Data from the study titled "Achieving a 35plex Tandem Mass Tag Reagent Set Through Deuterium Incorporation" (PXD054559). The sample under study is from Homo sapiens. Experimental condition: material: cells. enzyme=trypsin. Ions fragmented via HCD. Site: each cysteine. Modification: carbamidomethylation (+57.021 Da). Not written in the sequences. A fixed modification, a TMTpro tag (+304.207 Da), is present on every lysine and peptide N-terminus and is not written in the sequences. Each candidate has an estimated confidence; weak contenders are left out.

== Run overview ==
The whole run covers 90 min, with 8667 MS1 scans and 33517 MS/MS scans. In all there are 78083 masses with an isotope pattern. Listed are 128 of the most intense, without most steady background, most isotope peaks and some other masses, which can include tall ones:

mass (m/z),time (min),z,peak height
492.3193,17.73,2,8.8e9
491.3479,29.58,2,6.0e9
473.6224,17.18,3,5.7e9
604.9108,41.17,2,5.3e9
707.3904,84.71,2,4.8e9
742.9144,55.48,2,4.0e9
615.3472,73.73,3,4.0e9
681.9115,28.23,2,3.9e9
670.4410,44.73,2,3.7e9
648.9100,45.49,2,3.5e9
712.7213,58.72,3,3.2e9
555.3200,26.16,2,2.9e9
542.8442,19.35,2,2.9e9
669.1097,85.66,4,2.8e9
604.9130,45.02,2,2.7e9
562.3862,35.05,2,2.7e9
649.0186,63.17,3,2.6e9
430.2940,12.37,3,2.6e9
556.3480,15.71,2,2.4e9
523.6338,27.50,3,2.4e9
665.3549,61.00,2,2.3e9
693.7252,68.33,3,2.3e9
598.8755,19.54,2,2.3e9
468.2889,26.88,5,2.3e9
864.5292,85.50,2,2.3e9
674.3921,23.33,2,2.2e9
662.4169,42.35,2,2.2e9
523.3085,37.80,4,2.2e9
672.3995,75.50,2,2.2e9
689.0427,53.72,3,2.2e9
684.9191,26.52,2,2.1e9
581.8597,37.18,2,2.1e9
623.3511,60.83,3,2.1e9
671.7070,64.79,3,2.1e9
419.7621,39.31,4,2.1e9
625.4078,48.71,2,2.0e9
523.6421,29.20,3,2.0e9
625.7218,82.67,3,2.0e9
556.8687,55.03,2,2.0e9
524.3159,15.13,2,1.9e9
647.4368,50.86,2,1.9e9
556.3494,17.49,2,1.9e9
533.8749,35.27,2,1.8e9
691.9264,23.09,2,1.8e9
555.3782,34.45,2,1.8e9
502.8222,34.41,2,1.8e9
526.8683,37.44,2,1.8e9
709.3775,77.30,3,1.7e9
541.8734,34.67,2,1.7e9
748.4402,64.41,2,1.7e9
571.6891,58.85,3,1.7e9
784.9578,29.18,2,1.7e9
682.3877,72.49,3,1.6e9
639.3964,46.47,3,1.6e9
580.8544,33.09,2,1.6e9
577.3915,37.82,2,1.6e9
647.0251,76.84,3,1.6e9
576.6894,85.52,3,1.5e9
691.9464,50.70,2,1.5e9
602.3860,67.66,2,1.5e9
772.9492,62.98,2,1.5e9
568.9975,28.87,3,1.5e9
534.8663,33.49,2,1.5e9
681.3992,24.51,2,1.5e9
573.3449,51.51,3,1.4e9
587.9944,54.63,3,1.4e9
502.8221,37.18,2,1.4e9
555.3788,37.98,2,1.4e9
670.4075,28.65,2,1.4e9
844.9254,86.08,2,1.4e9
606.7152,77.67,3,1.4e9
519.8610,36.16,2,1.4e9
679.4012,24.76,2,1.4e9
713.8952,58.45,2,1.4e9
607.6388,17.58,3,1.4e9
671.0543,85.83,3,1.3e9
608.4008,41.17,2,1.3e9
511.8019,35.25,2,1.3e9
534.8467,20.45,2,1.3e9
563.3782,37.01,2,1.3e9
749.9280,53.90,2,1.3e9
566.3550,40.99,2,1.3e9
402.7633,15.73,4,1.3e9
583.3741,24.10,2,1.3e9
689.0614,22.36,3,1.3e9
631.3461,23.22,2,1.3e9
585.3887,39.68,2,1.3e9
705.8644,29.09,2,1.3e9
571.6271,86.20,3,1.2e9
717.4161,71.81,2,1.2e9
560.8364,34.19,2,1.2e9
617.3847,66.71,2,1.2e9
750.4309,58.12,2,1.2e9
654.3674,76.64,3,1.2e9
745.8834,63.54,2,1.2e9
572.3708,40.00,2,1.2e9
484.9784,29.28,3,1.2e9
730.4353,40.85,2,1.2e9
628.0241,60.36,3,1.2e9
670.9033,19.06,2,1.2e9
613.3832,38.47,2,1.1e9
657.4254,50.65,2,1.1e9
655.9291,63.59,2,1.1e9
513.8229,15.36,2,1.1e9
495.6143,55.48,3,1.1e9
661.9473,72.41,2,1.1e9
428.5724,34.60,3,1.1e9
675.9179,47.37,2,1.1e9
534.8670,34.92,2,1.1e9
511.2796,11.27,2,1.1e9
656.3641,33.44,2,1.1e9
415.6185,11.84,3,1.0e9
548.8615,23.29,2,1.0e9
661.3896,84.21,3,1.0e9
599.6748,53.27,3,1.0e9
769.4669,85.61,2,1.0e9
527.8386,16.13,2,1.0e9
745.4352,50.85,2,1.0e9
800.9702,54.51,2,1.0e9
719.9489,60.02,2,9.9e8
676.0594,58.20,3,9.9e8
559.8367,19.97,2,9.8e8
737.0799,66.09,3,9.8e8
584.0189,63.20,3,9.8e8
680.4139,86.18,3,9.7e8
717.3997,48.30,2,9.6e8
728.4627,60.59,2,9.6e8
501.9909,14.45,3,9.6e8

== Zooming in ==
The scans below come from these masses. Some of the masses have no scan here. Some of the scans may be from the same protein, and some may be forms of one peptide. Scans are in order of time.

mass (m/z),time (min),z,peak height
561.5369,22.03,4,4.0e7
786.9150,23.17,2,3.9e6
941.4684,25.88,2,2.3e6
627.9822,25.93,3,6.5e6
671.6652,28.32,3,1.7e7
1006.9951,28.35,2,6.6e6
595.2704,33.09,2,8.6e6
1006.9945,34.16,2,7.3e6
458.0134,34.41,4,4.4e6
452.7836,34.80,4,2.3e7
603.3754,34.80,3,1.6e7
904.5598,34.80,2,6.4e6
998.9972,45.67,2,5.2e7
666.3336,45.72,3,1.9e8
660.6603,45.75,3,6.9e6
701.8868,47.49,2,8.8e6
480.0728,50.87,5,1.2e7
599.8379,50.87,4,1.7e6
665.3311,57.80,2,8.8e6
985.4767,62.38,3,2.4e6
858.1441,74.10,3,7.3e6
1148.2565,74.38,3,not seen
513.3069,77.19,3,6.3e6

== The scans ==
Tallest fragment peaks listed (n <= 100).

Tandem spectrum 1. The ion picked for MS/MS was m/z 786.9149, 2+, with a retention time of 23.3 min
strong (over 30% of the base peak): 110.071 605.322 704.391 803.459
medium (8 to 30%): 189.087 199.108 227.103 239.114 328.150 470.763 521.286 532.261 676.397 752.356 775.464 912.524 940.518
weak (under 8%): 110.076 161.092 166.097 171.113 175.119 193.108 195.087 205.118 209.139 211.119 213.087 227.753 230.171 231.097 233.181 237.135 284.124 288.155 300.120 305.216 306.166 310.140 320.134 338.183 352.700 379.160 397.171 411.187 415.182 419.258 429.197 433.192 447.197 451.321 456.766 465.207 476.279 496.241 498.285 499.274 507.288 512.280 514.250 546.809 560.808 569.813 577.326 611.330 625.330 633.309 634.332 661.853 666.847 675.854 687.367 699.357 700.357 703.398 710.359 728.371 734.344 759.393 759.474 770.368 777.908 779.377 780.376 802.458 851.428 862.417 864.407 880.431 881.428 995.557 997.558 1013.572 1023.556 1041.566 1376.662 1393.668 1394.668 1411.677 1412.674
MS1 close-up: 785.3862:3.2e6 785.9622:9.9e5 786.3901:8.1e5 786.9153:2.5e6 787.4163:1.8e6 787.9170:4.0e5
Suggested sequence: NGEVVHTPETSV - 0.99
Source protein: Monocarboxylate transporter 4 (SLC16A3, O15427)
Fragment assignments: 110.071: imm. H | 161.092: internal TS-CO | 171.113: internal TP-CO | 189.087: internal TS | 199.108: internal TP | 205.118: y2 | 209.139: internal VH-CO | 211.119: internal HT-CO | 213.087: internal ET-H2O | 227.103: internal PE | 231.097: internal ET | 237.135: internal VH | 239.114: internal HT | 288.155: y3-H2O | 305.216: tag ion | 306.166: y3 | 310.140: internal TPE-H2O | 328.150: internal TPE | 338.183: internal VHT | 415.182: internal PETS | 419.258: b1 | 429.197: internal TPET | 465.207: internal HTPE | 470.763: b6++ | 476.279: b2 | 512.280: b7-H2O++ | 514.250: y5-H2O | 521.286: b7++ | 532.261: y5 | 560.808: b8-H2O++ | 569.813: b8++ | 577.326: a3 | 605.322: b3 | 625.330: b9-H2O++ | 633.309: y6 | 634.332: b9++ | 675.854: b10-H2O++ | 676.397: a4 | 687.367: b4-NH3 | 704.391: b4 | 728.371: b11++ | 752.356: y7-H2O | 770.368: y7 | 775.464: a5 | 777.908: p-H2O++ | 803.459: b5 | 851.428: y8-H2O | 912.524: a6 | 940.518: b6 | 1013.572: a7 | 1023.556: b7-H2O | 1041.566: b7

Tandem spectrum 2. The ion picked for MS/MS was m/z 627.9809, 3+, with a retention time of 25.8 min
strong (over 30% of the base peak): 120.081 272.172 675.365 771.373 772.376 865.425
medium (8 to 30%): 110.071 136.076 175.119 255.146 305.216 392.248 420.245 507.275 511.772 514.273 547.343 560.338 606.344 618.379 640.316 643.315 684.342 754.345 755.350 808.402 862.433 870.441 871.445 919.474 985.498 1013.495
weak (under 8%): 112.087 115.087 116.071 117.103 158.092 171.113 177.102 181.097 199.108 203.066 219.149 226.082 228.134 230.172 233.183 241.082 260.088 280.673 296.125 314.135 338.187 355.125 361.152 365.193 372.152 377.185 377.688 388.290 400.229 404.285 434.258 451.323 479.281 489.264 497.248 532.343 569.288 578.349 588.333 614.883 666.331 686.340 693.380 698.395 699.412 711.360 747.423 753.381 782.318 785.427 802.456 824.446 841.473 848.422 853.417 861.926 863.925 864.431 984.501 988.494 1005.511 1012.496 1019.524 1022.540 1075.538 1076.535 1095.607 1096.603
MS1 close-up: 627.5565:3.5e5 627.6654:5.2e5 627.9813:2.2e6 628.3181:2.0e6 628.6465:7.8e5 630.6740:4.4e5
Suggested sequence: DSVSDGFVQENQPR - 0.99
Source protein: Serine/threonine-protein kinase Nek4 (NEK4, P51957)
Fragment assignments: 112.087: imm. R-NH3 | 120.081: imm. F | 158.092: y1-NH3 | 175.119: y1 | 203.066: internal SD | 228.134: internal VQ | 255.146: y2-NH3 | 260.088: internal SDG | 272.172: y2 | 305.216: tag ion | 372.152: internal QEN | 377.185: y6-H2O++ | 392.248: a1 | 400.229: y3 | 420.245: b1 | 479.281: a2 | 489.264: b2-H2O | 497.248: y4-NH3 | 507.275: b2 | 514.273: y4 | 578.349: a3 | 588.333: b3-H2O | 606.344: b3 | 643.315: y5 | 675.365: b4-H2O | 693.380: b4 | 754.345: y6-NH3 | 771.373: y6 | 808.402: b5 | 853.417: y7-NH3 | 865.425: b6 | 870.441: y7 | 984.501: a7 | 1012.496: b7

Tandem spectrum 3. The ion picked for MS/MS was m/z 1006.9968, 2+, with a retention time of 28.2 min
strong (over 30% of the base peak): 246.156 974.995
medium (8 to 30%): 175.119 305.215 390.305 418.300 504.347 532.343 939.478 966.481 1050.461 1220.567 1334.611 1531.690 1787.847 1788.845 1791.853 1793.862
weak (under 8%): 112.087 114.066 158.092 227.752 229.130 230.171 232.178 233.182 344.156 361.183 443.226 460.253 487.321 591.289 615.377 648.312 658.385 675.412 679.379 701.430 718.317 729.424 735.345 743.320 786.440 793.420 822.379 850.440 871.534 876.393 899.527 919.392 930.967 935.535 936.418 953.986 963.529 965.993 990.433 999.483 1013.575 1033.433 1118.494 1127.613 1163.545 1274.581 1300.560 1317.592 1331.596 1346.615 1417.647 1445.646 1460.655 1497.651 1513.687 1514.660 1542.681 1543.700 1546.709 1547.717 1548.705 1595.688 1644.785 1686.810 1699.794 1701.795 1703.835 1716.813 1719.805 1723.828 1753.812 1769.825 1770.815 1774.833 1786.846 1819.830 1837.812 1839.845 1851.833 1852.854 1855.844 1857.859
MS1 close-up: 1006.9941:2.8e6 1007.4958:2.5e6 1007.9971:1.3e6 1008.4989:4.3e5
Suggested sequence: INM[Oxidation]NGINNSSGMVDAR - 0.99
Source protein: Ubiquitin-conjugating enzyme E2 variant 2 (UBE2V2, Q15819)
Fragment assignments: 112.087: imm. R-NH3 | 158.092: y1-NH3 | 175.119: y1 | 229.130: y2-NH3 | 246.156: y2 | 305.215: tag ion | 344.156: y3-NH3 | 361.183: y3 | 390.305: a1 | 418.300: b1 | 443.226: y4-NH3 | 460.253: y4 | 504.347: a2 | 532.343: b2 | 591.289: y5 | 615.377: b3-CH4SO | 648.312: y6 | 679.379: b3 | 718.317: y7-NH3 | 729.424: b4-CH4SO | 735.345: y7 | 786.440: b5-CH4SO | 793.420: b4 | 822.379: y8 | 850.440: b5 | 899.527: b6-CH4SO | 919.392: y9-NH3 | 935.535: a6 | 936.418: y9 | 963.529: b6 | 974.995: p-CH4SO++ | 1013.575: b7-CH4SO | 1033.433: y10-NH3 | 1050.461: y10 | 1127.613: b8-CH4SO | 1163.545: y11 | 1220.567: y12 | 1317.592: y13-NH3 | 1334.611: y13 | 1417.647: y14-CH4SO | 1531.690: y15-CH4SO | 1595.688: y15 | 1703.835: b14-CH4SO

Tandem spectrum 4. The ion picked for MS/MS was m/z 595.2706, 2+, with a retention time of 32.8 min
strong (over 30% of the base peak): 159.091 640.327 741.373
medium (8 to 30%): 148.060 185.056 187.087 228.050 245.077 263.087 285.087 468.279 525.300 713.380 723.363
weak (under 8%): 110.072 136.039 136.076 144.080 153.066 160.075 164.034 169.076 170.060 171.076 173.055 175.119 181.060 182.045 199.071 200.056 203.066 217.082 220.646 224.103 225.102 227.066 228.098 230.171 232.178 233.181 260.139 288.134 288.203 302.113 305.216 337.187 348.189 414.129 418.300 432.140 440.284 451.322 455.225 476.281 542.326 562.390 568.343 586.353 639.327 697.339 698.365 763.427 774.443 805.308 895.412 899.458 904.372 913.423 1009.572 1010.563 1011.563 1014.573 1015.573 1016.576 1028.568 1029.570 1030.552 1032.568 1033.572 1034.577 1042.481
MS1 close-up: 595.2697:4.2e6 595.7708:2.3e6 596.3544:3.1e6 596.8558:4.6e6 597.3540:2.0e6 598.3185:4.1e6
Suggested sequence: YGDTWDE - 0.99
Source protein: OCIA domain-containing protein 1 (OCIAD1, Q9NX40)
Fragment assignments: 136.076: imm. Y | 148.060: y1 | 159.091: imm. W | 173.055: internal GD | 199.071: internal DT-H2O | 217.082: internal DT | 245.077: y2-H2O | 260.139: internal TW-CO | 263.087: y2 | 288.134: internal TW | 302.113: internal WD | 305.216: tag ion | 440.284: a1 | 468.279: b1 | 525.300: b2 | 640.327: b3 | 713.380: a4 | 723.363: b4-H2O | 741.373: b4 | 1042.481: b6

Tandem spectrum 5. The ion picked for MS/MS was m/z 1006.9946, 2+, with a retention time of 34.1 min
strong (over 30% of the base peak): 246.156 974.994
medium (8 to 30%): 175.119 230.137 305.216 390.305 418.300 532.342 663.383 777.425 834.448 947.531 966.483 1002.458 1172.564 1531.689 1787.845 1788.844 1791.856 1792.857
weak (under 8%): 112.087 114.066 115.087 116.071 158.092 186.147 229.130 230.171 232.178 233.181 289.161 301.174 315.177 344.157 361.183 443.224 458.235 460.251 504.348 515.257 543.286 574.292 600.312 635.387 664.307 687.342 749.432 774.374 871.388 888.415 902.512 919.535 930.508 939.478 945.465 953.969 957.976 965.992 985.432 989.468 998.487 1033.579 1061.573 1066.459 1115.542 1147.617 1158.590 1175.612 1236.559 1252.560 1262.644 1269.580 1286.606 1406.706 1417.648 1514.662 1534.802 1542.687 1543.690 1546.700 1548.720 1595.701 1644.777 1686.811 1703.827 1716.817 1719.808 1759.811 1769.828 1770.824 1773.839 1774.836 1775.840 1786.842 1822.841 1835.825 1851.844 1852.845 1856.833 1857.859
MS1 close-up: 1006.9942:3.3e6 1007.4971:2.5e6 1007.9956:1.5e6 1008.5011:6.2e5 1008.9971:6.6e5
Same precursor as scan 3, but 6 min later. A modification may sit on another residue here, which would move the fragments between the two sites. Shared peaks include scan 3's b1, b2, y1, y2, y3, y4 and y15.
Suggested sequence: INMNGINNSSGM[Oxidation]VDAR - 0.99
Source protein: Ubiquitin-conjugating enzyme E2 variant 2 (UBE2V2, Q15819)
Fragment assignments: 112.087: imm. R-NH3 | 158.092: y1-NH3 | 175.119: y1 | 229.130: y2-NH3 | 246.156: y2 | 305.216: tag ion | 344.157: y3-NH3 | 361.183: y3 | 390.305: a1 | 418.300: b1 | 443.224: y4-NH3 | 460.251: y4 | 504.348: a2 | 532.342: b2 | 543.286: y5-CH4SO | 600.312: y6-CH4SO | 635.387: a3 | 663.383: b3 | 664.307: y6 | 687.342: y7-CH4SO | 749.432: a4 | 774.374: y8-CH4SO | 777.425: b4 | 834.448: b5 | 888.415: y9-CH4SO | 919.535: a6 | 930.508: b6-NH3 | 947.531: b6 | 974.994: p-CH4SO++ | 998.487: p-NH3++ | 1002.458: y10-CH4SO | 1033.579: a7 | 1061.573: b7 | 1066.459: y10 | 1115.542: y11-CH4SO | 1147.617: a8 | 1158.590: b8-NH3 | 1172.564: y12-CH4SO | 1175.612: b8 | 1236.559: y12 | 1262.644: b9 | 1286.606: y13-CH4SO | 1406.706: b11 | 1417.648: y14-CH4SO | 1531.689: y15-CH4SO | 1595.701: y15 | 1703.827: b14-CH4SO

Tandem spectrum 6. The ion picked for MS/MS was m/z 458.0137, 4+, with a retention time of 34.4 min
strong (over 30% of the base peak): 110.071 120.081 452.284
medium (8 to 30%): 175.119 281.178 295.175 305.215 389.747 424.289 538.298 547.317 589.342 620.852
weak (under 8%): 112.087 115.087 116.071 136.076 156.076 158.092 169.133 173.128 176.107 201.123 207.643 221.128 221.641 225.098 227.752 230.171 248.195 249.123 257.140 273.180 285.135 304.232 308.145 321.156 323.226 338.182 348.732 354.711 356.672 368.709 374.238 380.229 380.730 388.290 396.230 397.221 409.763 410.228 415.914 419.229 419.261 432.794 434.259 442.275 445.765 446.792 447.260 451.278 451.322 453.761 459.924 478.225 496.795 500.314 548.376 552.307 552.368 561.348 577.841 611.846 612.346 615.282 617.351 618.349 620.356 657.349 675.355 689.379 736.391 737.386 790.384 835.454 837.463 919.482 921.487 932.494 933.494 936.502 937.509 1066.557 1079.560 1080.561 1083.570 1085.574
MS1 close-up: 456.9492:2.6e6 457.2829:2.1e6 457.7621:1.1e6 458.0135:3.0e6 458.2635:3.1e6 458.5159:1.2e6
Suggested sequence: FHFTVDGNKR - 0.99
Source protein: Succinate dehydrogenase [ubiquinone] flavoprotein subunit, mitochondrial (SDHA, P31040)
Fragment assignments: 110.071: imm. H | 112.087: imm. R-NH3 | 120.081: imm. F | 158.092: y1-NH3 | 173.128: internal TV-CO | 175.119: y1 | 201.123: internal TV | 221.128: internal FT-CO | 249.123: internal FT | 257.140: internal HF-CO | 285.135: internal HF | 295.175: b2++ | 305.215: tag ion | 368.709: b3++ | 389.747: y4++ | 410.228: b4-H2O++ | 419.229: b4++ | 424.289: a1 | 447.260: y5++ | 452.284: b1 | 453.761: p-NH3++++ | 459.924: y9+++ | 496.795: y6++ | 547.317: y7++ | 552.307: b9+++ | 561.348: a2 | 589.342: b2 | 611.846: y8-H2O++ | 612.346: y8-NH3++ | 620.852: y8++ | 689.379: y9++ | 837.463: b4

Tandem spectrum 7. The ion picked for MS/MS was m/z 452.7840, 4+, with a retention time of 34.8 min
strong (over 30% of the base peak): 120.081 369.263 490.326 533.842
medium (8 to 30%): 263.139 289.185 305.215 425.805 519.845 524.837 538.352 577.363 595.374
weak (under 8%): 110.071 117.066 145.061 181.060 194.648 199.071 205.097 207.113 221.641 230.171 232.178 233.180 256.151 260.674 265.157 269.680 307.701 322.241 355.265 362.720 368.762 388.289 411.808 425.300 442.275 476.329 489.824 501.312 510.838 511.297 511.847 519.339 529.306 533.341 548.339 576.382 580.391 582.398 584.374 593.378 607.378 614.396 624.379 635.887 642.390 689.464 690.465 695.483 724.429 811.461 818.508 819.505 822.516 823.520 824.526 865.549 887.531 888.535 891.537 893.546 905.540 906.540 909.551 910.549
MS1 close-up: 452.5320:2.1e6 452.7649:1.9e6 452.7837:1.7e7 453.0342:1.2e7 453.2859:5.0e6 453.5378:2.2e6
Suggested sequence: KIESFGSK - 0.98
Source protein: Peptidyl-prolyl cis-trans isomerase F, mitochondrial (PPIF, P30405)
Fragment assignments: 117.066: internal GS-CO | 120.081: imm. F | 145.061: internal GS | 205.097: internal FG | 260.674: y2-H2O++ | 269.680: y2++ | 289.185: y3-H2O++ | 305.215: tag ion | 362.720: y4-H2O++ | 369.263: b1++ | 425.805: b2++ | 490.326: b3++ | 524.837: b4-H2O++ | 533.842: b4++ | 538.352: y2 | 577.363: y3-H2O | 595.374: y3 | 607.378: b5++ | 635.887: b6++ | 724.429: y4-H2O | 811.461: y5-H2O

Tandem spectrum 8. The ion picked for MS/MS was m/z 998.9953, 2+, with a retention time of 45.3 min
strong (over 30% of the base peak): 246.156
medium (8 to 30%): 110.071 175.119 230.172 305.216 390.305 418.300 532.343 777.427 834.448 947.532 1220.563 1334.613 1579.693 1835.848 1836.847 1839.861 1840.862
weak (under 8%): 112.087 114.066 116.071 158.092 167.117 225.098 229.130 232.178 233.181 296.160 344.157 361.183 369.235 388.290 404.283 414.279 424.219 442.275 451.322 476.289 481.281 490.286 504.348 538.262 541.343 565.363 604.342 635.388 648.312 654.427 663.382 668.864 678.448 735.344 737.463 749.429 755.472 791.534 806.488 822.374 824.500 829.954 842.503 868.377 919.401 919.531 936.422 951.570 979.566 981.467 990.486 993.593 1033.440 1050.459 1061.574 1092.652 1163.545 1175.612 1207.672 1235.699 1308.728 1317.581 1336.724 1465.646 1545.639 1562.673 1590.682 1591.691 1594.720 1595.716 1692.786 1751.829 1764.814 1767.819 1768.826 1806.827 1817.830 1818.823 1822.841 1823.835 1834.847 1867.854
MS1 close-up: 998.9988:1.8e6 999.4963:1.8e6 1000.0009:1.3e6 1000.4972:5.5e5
Relative to scan 5, this peptide measures about 16.00 Da lighter. Recurring here: scan 5's b4, b5, b6, b7, b8, y1, y2 and y3. Shifted by that mass: scan 5's y6 to 648.312, y10 to 1050.459, y12 to 1220.563, y15 to 1579.693.
Suggested sequence: INMNGINNSSGMVDAR - 0.99
Source protein: Ubiquitin-conjugating enzyme E2 variant 2 (UBE2V2, Q15819)
Fragment assignments: 112.087: imm. R-NH3 | 158.092: y1-NH3 | 175.119: y1 | 229.130: y2-NH3 | 246.156: y2 | 305.216: tag ion | 344.157: y3-NH3 | 361.183: y3 | 390.305: a1 | 418.300: b1 | 504.348: a2 | 532.343: b2 | 635.388: a3 | 648.312: y6 | 663.382: b3 | 735.344: y7 | 749.429: a4 | 777.427: b4 | 822.374: y8 | 834.448: b5 | 919.401: y9-NH3 | 919.531: a6 | 936.422: y9 | 947.532: b6 | 990.486: p-NH3++ | 1033.440: y10-NH3 | 1050.459: y10 | 1061.574: b7 | 1163.545: y11 | 1175.612: b8 | 1220.563: y12 | 1317.581: y13-NH3 | 1334.613: y13 | 1465.646: y14 | 1562.673: y15-NH3 | 1579.693: y15 | 1751.829: b14

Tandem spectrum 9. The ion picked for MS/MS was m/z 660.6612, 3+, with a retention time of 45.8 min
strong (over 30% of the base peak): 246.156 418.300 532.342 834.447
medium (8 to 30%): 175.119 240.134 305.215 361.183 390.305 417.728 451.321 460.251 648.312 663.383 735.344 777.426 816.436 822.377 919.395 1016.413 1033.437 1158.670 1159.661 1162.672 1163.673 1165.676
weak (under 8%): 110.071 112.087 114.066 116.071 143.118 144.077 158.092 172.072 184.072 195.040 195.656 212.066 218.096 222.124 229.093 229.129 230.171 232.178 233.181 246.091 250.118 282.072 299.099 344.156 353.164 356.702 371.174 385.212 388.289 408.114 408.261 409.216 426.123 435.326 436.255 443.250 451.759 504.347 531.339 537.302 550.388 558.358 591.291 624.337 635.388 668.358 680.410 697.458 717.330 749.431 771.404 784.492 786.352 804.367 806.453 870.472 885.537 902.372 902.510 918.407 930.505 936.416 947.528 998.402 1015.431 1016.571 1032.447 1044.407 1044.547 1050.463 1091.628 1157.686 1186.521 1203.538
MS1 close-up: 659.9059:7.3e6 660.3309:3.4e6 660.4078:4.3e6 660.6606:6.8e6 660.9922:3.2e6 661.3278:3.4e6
Relative to scan 8, the neutral mass is about 17.01 Da lighter. Shared peaks include that scan's b6, y1, y2, y3, y6, y7, y8 and y9. Shifted by that mass: scan 8's b7 to 1044.547, y10 to 1033.437, y12 to 1203.538.
Suggested sequence: INMNGIN[Ammonia-loss]NSSGMVDAR - 0.70
Source protein: Ubiquitin-conjugating enzyme E2 variant 2 (UBE2V2, Q15819), if the peptide is right
Fragment assignments: 112.087: imm. R-NH3 | 144.077: internal NG-CO | 158.092: y1-NH3 | 172.072: internal NG | 175.119: y1 | 184.072: internal N[Ammonia-loss]N-CO | 212.066: internal N[Ammonia-loss]N | 218.096: internal NM-CO | 229.129: y2-NH3 | 246.091: internal NM | 246.156: y2 | 299.099: internal N[Ammonia-loss]NS | 305.215: tag ion | 344.156: y3-NH3 | 361.183: y3 | 390.305: a1 | 418.300: b1 | 460.251: y4 | 504.347: a2 | 532.342: b2 | 591.291: y5 | 635.388: a3 | 648.312: y6 | 663.383: b3 | 717.330: y7-H2O | 735.344: y7 | 749.431: a4 | 777.426: b4 | 804.367: y8-H2O | 806.453: a5 | 816.436: b5-H2O | 822.377: y8 | 834.447: b5 | 918.407: y9-H2O | 919.395: y9-NH3 | 930.505: b6-NH3 | 936.416: y9 | 947.528: b6 | 1015.431: y10-H2O | 1016.413: y10-NH3 | 1033.437: y10 | 1044.547: b7 | 1186.521: y12-NH3 | 1203.538: y12

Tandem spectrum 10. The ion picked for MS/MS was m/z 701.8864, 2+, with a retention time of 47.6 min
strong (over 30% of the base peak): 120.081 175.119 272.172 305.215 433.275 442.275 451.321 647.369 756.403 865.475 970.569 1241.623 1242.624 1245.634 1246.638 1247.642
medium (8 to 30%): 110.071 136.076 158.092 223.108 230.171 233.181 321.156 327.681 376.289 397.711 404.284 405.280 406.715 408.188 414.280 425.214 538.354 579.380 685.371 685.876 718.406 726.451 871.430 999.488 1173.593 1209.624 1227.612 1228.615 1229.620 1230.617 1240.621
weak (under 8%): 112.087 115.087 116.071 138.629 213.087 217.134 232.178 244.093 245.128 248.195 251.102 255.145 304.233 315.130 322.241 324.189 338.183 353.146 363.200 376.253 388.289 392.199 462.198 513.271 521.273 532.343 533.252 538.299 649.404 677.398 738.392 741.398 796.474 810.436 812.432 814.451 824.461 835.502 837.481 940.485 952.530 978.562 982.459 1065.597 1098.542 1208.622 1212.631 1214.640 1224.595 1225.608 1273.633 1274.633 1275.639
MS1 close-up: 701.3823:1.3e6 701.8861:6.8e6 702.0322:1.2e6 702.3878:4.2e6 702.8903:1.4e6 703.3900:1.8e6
Suggested sequence: VQDAFISYR - 0.99
Source protein: Lysine-specific demethylase 6A (KDM6A, O15550) (or a close relative)
Fragment assignments: 112.087: imm. R-NH3 | 120.081: imm. F | 136.076: imm. Y | 158.092: y1-NH3 | 175.119: y1 | 305.215: tag ion | 315.130: internal QDA | 321.156: y2-NH3 | 338.183: y2 | 376.289: a1 | 404.284: b1 | 408.188: y3-NH3 | 425.214: y3 | 462.198: internal QDAF | 521.273: y4-NH3 | 532.343: b2 | 538.299: y4 | 647.369: b3 | 685.371: y5 | 718.406: b4 | 738.392: y6-H2O | 756.403: y6 | 837.481: a5 | 865.475: b5 | 871.430: y7 | 978.562: b6 | 982.459: y8-NH3 | 999.488: y8 | 1065.597: b7

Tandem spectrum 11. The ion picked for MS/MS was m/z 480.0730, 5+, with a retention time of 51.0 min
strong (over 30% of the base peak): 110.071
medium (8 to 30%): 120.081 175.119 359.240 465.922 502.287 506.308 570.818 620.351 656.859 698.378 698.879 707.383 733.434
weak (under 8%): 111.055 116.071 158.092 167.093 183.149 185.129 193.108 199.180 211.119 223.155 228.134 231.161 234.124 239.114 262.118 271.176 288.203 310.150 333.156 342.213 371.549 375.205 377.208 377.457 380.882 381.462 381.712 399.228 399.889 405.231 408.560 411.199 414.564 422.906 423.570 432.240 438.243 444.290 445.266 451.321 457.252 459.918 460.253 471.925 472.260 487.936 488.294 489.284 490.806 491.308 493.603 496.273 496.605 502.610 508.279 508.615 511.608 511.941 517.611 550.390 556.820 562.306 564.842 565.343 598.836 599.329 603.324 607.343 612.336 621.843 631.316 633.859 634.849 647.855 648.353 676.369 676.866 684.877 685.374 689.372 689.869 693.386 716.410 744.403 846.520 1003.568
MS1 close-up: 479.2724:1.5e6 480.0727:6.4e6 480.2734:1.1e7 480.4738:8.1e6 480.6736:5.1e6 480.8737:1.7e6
Suggested sequence: RPIMSNHTATHILNFALR - 0.99
Source protein: Alanine--tRNA ligase, cytoplasmic (AARS1, P49588)
Fragment assignments: 110.071: imm. H | 120.081: imm. F | 158.092: y1-NH3 | 175.119: y1 | 185.129: internal AL | 211.119: internal HT-CO | 228.134: internal LN | 231.161: b1++ | 234.124: internal NF-CO | 239.114: internal HT | 262.118: internal NF | 271.176: y2-NH3 | 288.203: y2 | 310.150: internal HTA | 333.156: internal NFA | 342.213: y3-NH3 | 359.240: y3 | 375.205: internal LNF | 380.882: b7+++ | 411.199: internal HTAT | 414.564: b8+++ | 438.243: b9+++ | 445.266: b5++ | 471.925: b10+++ | 472.260: b10+++ M+1 | 488.294: y4-H2O | 489.284: y4-NH3 | 502.287: b6++ | 506.308: y4 | 517.611: b11+++ | 562.306: b7-NH3++ | 570.818: b7++ | 603.324: y5-NH3 | 612.336: b8-H2O++ | 620.351: y5 | 647.855: b9-H2O++ | 648.353: b9-H2O++ M+1 | 656.859: b9++ | 698.378: b10-H2O++ | 698.879: b10-H2O++ M+1 | 707.383: b10++ | 716.410: y6-NH3 | 733.434: y6 | 846.520: y7 | 1003.568: b6

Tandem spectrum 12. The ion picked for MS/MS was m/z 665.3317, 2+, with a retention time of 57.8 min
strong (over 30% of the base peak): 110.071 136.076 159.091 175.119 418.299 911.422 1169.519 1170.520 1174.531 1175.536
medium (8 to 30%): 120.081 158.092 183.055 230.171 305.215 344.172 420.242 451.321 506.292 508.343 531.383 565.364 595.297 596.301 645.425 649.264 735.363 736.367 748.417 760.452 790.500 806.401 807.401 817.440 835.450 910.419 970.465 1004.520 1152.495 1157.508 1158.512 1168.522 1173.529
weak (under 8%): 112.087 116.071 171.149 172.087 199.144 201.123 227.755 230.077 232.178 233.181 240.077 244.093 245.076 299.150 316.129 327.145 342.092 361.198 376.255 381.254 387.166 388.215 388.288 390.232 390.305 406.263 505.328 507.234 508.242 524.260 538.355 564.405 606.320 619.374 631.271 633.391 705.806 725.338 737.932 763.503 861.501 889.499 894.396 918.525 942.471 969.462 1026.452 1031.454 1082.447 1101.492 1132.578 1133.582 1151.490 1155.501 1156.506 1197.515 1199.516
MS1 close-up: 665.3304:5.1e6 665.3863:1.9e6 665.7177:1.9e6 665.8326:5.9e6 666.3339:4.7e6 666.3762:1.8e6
Suggested sequence: DWEAYWR - 0.99
Source protein: DnaJ homolog subfamily C member 9 (DNAJC9, Q8WXX5)
Fragment assignments: 112.087: imm. R-NH3 | 136.076: imm. Y | 158.092: y1-NH3 | 159.091: imm. W | 175.119: y1 | 305.215: tag ion | 344.172: y2-NH3 | 361.198: y2 | 387.166: internal WEA | 420.242: b1 | 507.234: y3-NH3 | 524.260: y3 | 595.297: y4 | 606.320: b2 | 735.363: b3 | 806.401: b4 | 910.419: y6 | 969.462: b5

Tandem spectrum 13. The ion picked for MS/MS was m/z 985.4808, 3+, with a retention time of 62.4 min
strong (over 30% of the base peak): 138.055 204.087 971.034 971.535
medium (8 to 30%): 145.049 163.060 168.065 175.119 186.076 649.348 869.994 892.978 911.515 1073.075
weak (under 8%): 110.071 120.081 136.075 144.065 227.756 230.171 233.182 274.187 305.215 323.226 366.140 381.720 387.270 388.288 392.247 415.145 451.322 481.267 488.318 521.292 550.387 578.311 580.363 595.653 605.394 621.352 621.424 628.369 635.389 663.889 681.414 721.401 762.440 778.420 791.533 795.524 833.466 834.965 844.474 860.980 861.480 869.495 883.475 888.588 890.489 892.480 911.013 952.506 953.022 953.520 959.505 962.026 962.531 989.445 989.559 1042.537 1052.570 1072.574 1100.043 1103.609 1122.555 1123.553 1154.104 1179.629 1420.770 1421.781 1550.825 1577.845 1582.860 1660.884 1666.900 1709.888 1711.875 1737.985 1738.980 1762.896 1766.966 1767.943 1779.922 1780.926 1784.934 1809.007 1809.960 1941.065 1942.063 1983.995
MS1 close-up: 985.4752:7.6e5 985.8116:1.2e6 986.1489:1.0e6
Suggested sequence: SEGAIQVNFTLVR plus an N-glycan near 1216 Da; its composition is open - 0.90
Source protein: Carboxypeptidase D (CPD, O75976)
Fragment assignments: 120.081: imm. F | 138.055: oxonium HexNAc fragment | 144.065: oxonium HexNAc fragment | 168.065: oxonium HexNAc-2H2O | 175.119: y1 | 186.076: oxonium HexNAc-H2O | 204.087: oxonium HexNAc | 274.187: y2 | 305.215: tag ion | 366.140: oxonium HexHexNAc | 387.270: y3 | 392.247: b1 | 488.318: y4 | 521.292: b2 | 578.311: b3 | 621.352: a4 | 635.389: y5 | 649.348: b4 | 762.440: b5 | 869.495: Y0++ | 890.489: b6 | 971.034: Y1++ | 971.535: Y1++ M+1 | 989.559: b7 | 1072.574: Y2++ | 1103.609: b8 | 1737.985: Y0 | 1738.980: Y0 M+1 | 1941.065: Y1 | 1942.063: Y1 M+1

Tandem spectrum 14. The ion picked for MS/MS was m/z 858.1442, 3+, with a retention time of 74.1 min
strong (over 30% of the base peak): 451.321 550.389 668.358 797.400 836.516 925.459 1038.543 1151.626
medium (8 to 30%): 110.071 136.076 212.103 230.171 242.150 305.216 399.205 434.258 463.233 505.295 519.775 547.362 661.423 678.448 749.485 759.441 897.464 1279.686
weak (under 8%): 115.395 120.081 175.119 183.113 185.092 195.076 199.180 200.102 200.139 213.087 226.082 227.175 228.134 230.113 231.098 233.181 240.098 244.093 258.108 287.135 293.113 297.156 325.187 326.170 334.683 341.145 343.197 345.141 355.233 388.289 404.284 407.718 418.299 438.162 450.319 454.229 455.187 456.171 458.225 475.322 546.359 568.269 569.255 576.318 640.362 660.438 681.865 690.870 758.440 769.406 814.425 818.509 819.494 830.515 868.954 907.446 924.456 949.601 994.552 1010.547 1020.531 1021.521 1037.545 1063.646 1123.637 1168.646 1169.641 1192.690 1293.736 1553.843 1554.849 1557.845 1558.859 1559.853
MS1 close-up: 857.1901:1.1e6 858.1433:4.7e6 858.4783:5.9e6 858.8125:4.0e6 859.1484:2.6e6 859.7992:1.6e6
Suggested sequence: EAYEQLLQTENLSAQVK - 0.99
Source protein: Lysine-specific demethylase 6A (KDM6A, O15550)
Fragment assignments: 136.076: imm. Y | 199.180: internal LL-CO | 200.102: internal AQ | 200.139: internal NL-CO | 212.103: internal QT-H2O | 213.087: internal TE-H2O | 226.082: internal EN-H2O | 227.175: internal LL | 228.134: internal NL | 230.113: internal QT | 231.098: internal TE | 240.098: internal EQ-H2O | 242.150: internal QL | 244.093: internal EN | 258.108: internal EQ | 287.135: internal SAQ | 293.113: internal YE | 305.216: tag ion | 325.187: internal LQT-H2O | 343.197: internal LQT | 345.141: internal TEN | 355.233: internal QLL | 434.258: b1 | 451.321: y1 | 458.225: internal TENL | 505.295: b2 | 550.389: y2 | 640.362: a3 | 660.438: y3-H2O | 661.423: y3-NH3 | 668.358: b3 | 678.448: y3 | 749.485: y4 | 769.406: a4 | 797.400: b4 | 818.509: y5-H2O | 819.494: y5-NH3 | 836.516: y5 | 897.464: a5 | 907.446: b5-H2O | 925.459: b5 | 949.601: y6 | 1010.547: a6 | 1020.531: b6-H2O | 1021.521: b6-NH3 | 1038.543: b6 | 1063.646: y7 | 1123.637: a7 | 1151.626: b7 | 1192.690: y8 | 1279.686: b8 | 1293.736: y9

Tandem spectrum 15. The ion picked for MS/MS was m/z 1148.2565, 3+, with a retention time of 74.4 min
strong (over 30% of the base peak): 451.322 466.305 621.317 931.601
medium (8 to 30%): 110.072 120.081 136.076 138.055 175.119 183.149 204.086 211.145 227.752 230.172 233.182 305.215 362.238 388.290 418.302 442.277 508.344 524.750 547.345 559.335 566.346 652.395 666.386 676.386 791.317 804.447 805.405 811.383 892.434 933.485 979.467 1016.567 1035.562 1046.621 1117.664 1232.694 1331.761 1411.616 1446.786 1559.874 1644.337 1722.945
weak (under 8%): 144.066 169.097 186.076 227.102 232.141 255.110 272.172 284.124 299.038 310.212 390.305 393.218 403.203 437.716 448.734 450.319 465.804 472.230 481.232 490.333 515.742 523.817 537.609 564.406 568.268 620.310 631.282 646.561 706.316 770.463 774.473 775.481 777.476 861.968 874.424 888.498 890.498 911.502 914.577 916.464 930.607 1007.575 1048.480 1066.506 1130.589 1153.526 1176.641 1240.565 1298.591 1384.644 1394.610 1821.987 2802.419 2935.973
Suggested sequence: GSGDPSSSSSSGNPLVYLDVDAN[Deamidated]GKPLGR - 0.99
Source protein: Peptidyl-prolyl cis-trans isomerase F, mitochondrial (PPIF, P30405)
Fragment assignments: 136.076: imm. Y | 175.119: y1 | 183.149: internal PL-CO | 211.145: internal PL | 232.141: y2 | 305.215: tag ion | 310.212: internal PLV | 362.238: b1 | 442.277: y4 | 466.305: y6++ | 490.333: internal GK | 523.817: y7++ | 559.335: y8++ | 621.317: b4 | 666.386: y10++ | 805.405: b6 | 861.968: y13++ | 874.424: b7-H2O | 892.434: b7 | 911.502: y14++ | 914.577: y6-NH3 | 931.601: y6 | 979.467: b8 | 1007.575: y16-H2O++ | 1016.567: y16++ | 1046.621: y7 | 1048.480: b9-H2O | 1066.506: b9 | 1117.664: y8 | 1153.526: b10 | 1232.694: y9 | 1240.565: b11 | 1331.761: y10 | 1394.610: b13-NH3 | 1411.616: b13 | 1446.786: y11 | 1559.874: y12 | 1722.945: y13 | 1821.987: y14

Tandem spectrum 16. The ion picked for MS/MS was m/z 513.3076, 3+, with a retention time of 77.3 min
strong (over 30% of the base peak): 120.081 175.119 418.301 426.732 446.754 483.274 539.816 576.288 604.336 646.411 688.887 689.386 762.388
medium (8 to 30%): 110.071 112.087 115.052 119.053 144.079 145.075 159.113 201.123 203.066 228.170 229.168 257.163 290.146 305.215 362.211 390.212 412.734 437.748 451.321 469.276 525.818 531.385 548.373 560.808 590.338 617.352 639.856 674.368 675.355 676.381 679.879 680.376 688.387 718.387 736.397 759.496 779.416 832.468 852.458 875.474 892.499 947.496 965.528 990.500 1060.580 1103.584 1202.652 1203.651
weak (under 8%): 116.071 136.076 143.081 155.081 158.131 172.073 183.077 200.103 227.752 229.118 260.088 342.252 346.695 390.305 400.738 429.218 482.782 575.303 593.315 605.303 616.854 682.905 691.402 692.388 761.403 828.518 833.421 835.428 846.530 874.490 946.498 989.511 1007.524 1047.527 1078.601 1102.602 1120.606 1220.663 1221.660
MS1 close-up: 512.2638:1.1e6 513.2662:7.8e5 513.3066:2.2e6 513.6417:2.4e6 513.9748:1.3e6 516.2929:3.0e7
Suggested sequence: LLDLSVFRDR - 0.99
Source protein: Monocarboxylate transporter 4 (SLC16A3, O15427)
Fragment assignments: 112.087: imm. R-NH3 | 120.081: imm. F | 175.119: y1 | 201.123: internal LS | 229.118: internal LD | 290.146: y2 | 305.215: tag ion | 346.695: y5++ | 390.212: y6++ | 390.305: a1 | 418.301: b1 | 429.218: y3-NH3 | 437.748: y7-H2O++ | 446.754: y7++ | 531.385: b2 | 560.808: y9++ | 575.303: y4-H2O | 576.288: y4-NH3 | 593.315: y4 | 646.411: b3 | 674.368: y5-H2O | 675.355: y5-NH3 | 692.388: y5 | 759.496: b4 | 761.403: y6-H2O | 762.388: y6-NH3 | 779.416: y6 | 828.518: b5-H2O | 846.530: b5 | 874.490: y7-H2O | 875.474: y7-NH3 | 892.499: y7 | 989.511: y8-H2O | 990.500: y8-NH3 | 1007.524: y8 | 1102.602: y9-H2O | 1103.584: y9-NH3 | 1120.606: y9

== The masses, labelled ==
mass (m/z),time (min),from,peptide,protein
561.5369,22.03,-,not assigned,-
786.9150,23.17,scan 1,NGEVVHTPETSV,SLC16A3
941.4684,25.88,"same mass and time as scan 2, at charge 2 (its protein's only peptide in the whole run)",DSVSDGFVQENQPR,NEK4 (rests on one peptide)
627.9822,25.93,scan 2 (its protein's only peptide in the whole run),DSVSDGFVQENQPR,NEK4 (rests on one peptide)
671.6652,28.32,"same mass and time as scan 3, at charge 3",INM[Oxidation]NGINNSSGMVDAR,UBE2V2
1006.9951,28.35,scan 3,INM[Oxidation]NGINNSSGMVDAR,UBE2V2
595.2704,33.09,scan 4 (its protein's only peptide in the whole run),YGDTWDE,OCIAD1 (rests on one peptide)
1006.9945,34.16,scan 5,INMNGINNSSGM[Oxidation]VDAR,UBE2V2
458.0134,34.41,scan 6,FHFTVDGNKR,SDHA
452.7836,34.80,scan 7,KIESFGSK,PPIF
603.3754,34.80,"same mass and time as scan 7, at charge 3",KIESFGSK,PPIF
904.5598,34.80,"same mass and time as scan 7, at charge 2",KIESFGSK,PPIF
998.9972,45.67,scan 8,INMNGINNSSGMVDAR,UBE2V2
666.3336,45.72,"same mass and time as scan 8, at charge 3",INMNGINNSSGMVDAR,UBE2V2
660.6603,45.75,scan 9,INMNGIN[Ammonia-loss]NSSGMVDAR (uncertain),"UBE2V2, if the peptide is right"
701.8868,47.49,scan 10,VQDAFISYR,KDM6A (or a close relative)
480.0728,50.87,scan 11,RPIMSNHTATHILNFALR,AARS1
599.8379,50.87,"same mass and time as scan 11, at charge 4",RPIMSNHTATHILNFALR,AARS1
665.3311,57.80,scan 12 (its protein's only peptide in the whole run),DWEAYWR,DNAJC9 (rests on one peptide)
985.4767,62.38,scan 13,"SEGAIQVNFTLVR, glycosylated (about 1216 Da of glycan, composition uncertain)",CPD
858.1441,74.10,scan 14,EAYEQLLQTENLSAQVK,KDM6A
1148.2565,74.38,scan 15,GSGDPSSSSSSGNPLVYLDVDAN[Deamidated]GKPLGR,PPIF
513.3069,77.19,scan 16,LLDLSVFRDR,SLC16A3

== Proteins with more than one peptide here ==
- Scans 1 and 16: 2 peptides of Monocarboxylate transporter 4 (SLC16A3, O15427). These scans cover residues 217-226 and 454-465 of its 465 residues.
- Scans 7 and 15: 2 peptides of Peptidyl-prolyl cis-trans isomerase F, mitochondrial (PPIF, P30405). These scans cover residues 33-61 and 183-190 of its 207 residues.
- Scans 10 and 14: 2 peptides of Lysine-specific demethylase 6A (KDM6A, O15550). These scans cover residues 226-242 and 300-308 of its 1401 residues. 1 of the peptides could also come from a close relative.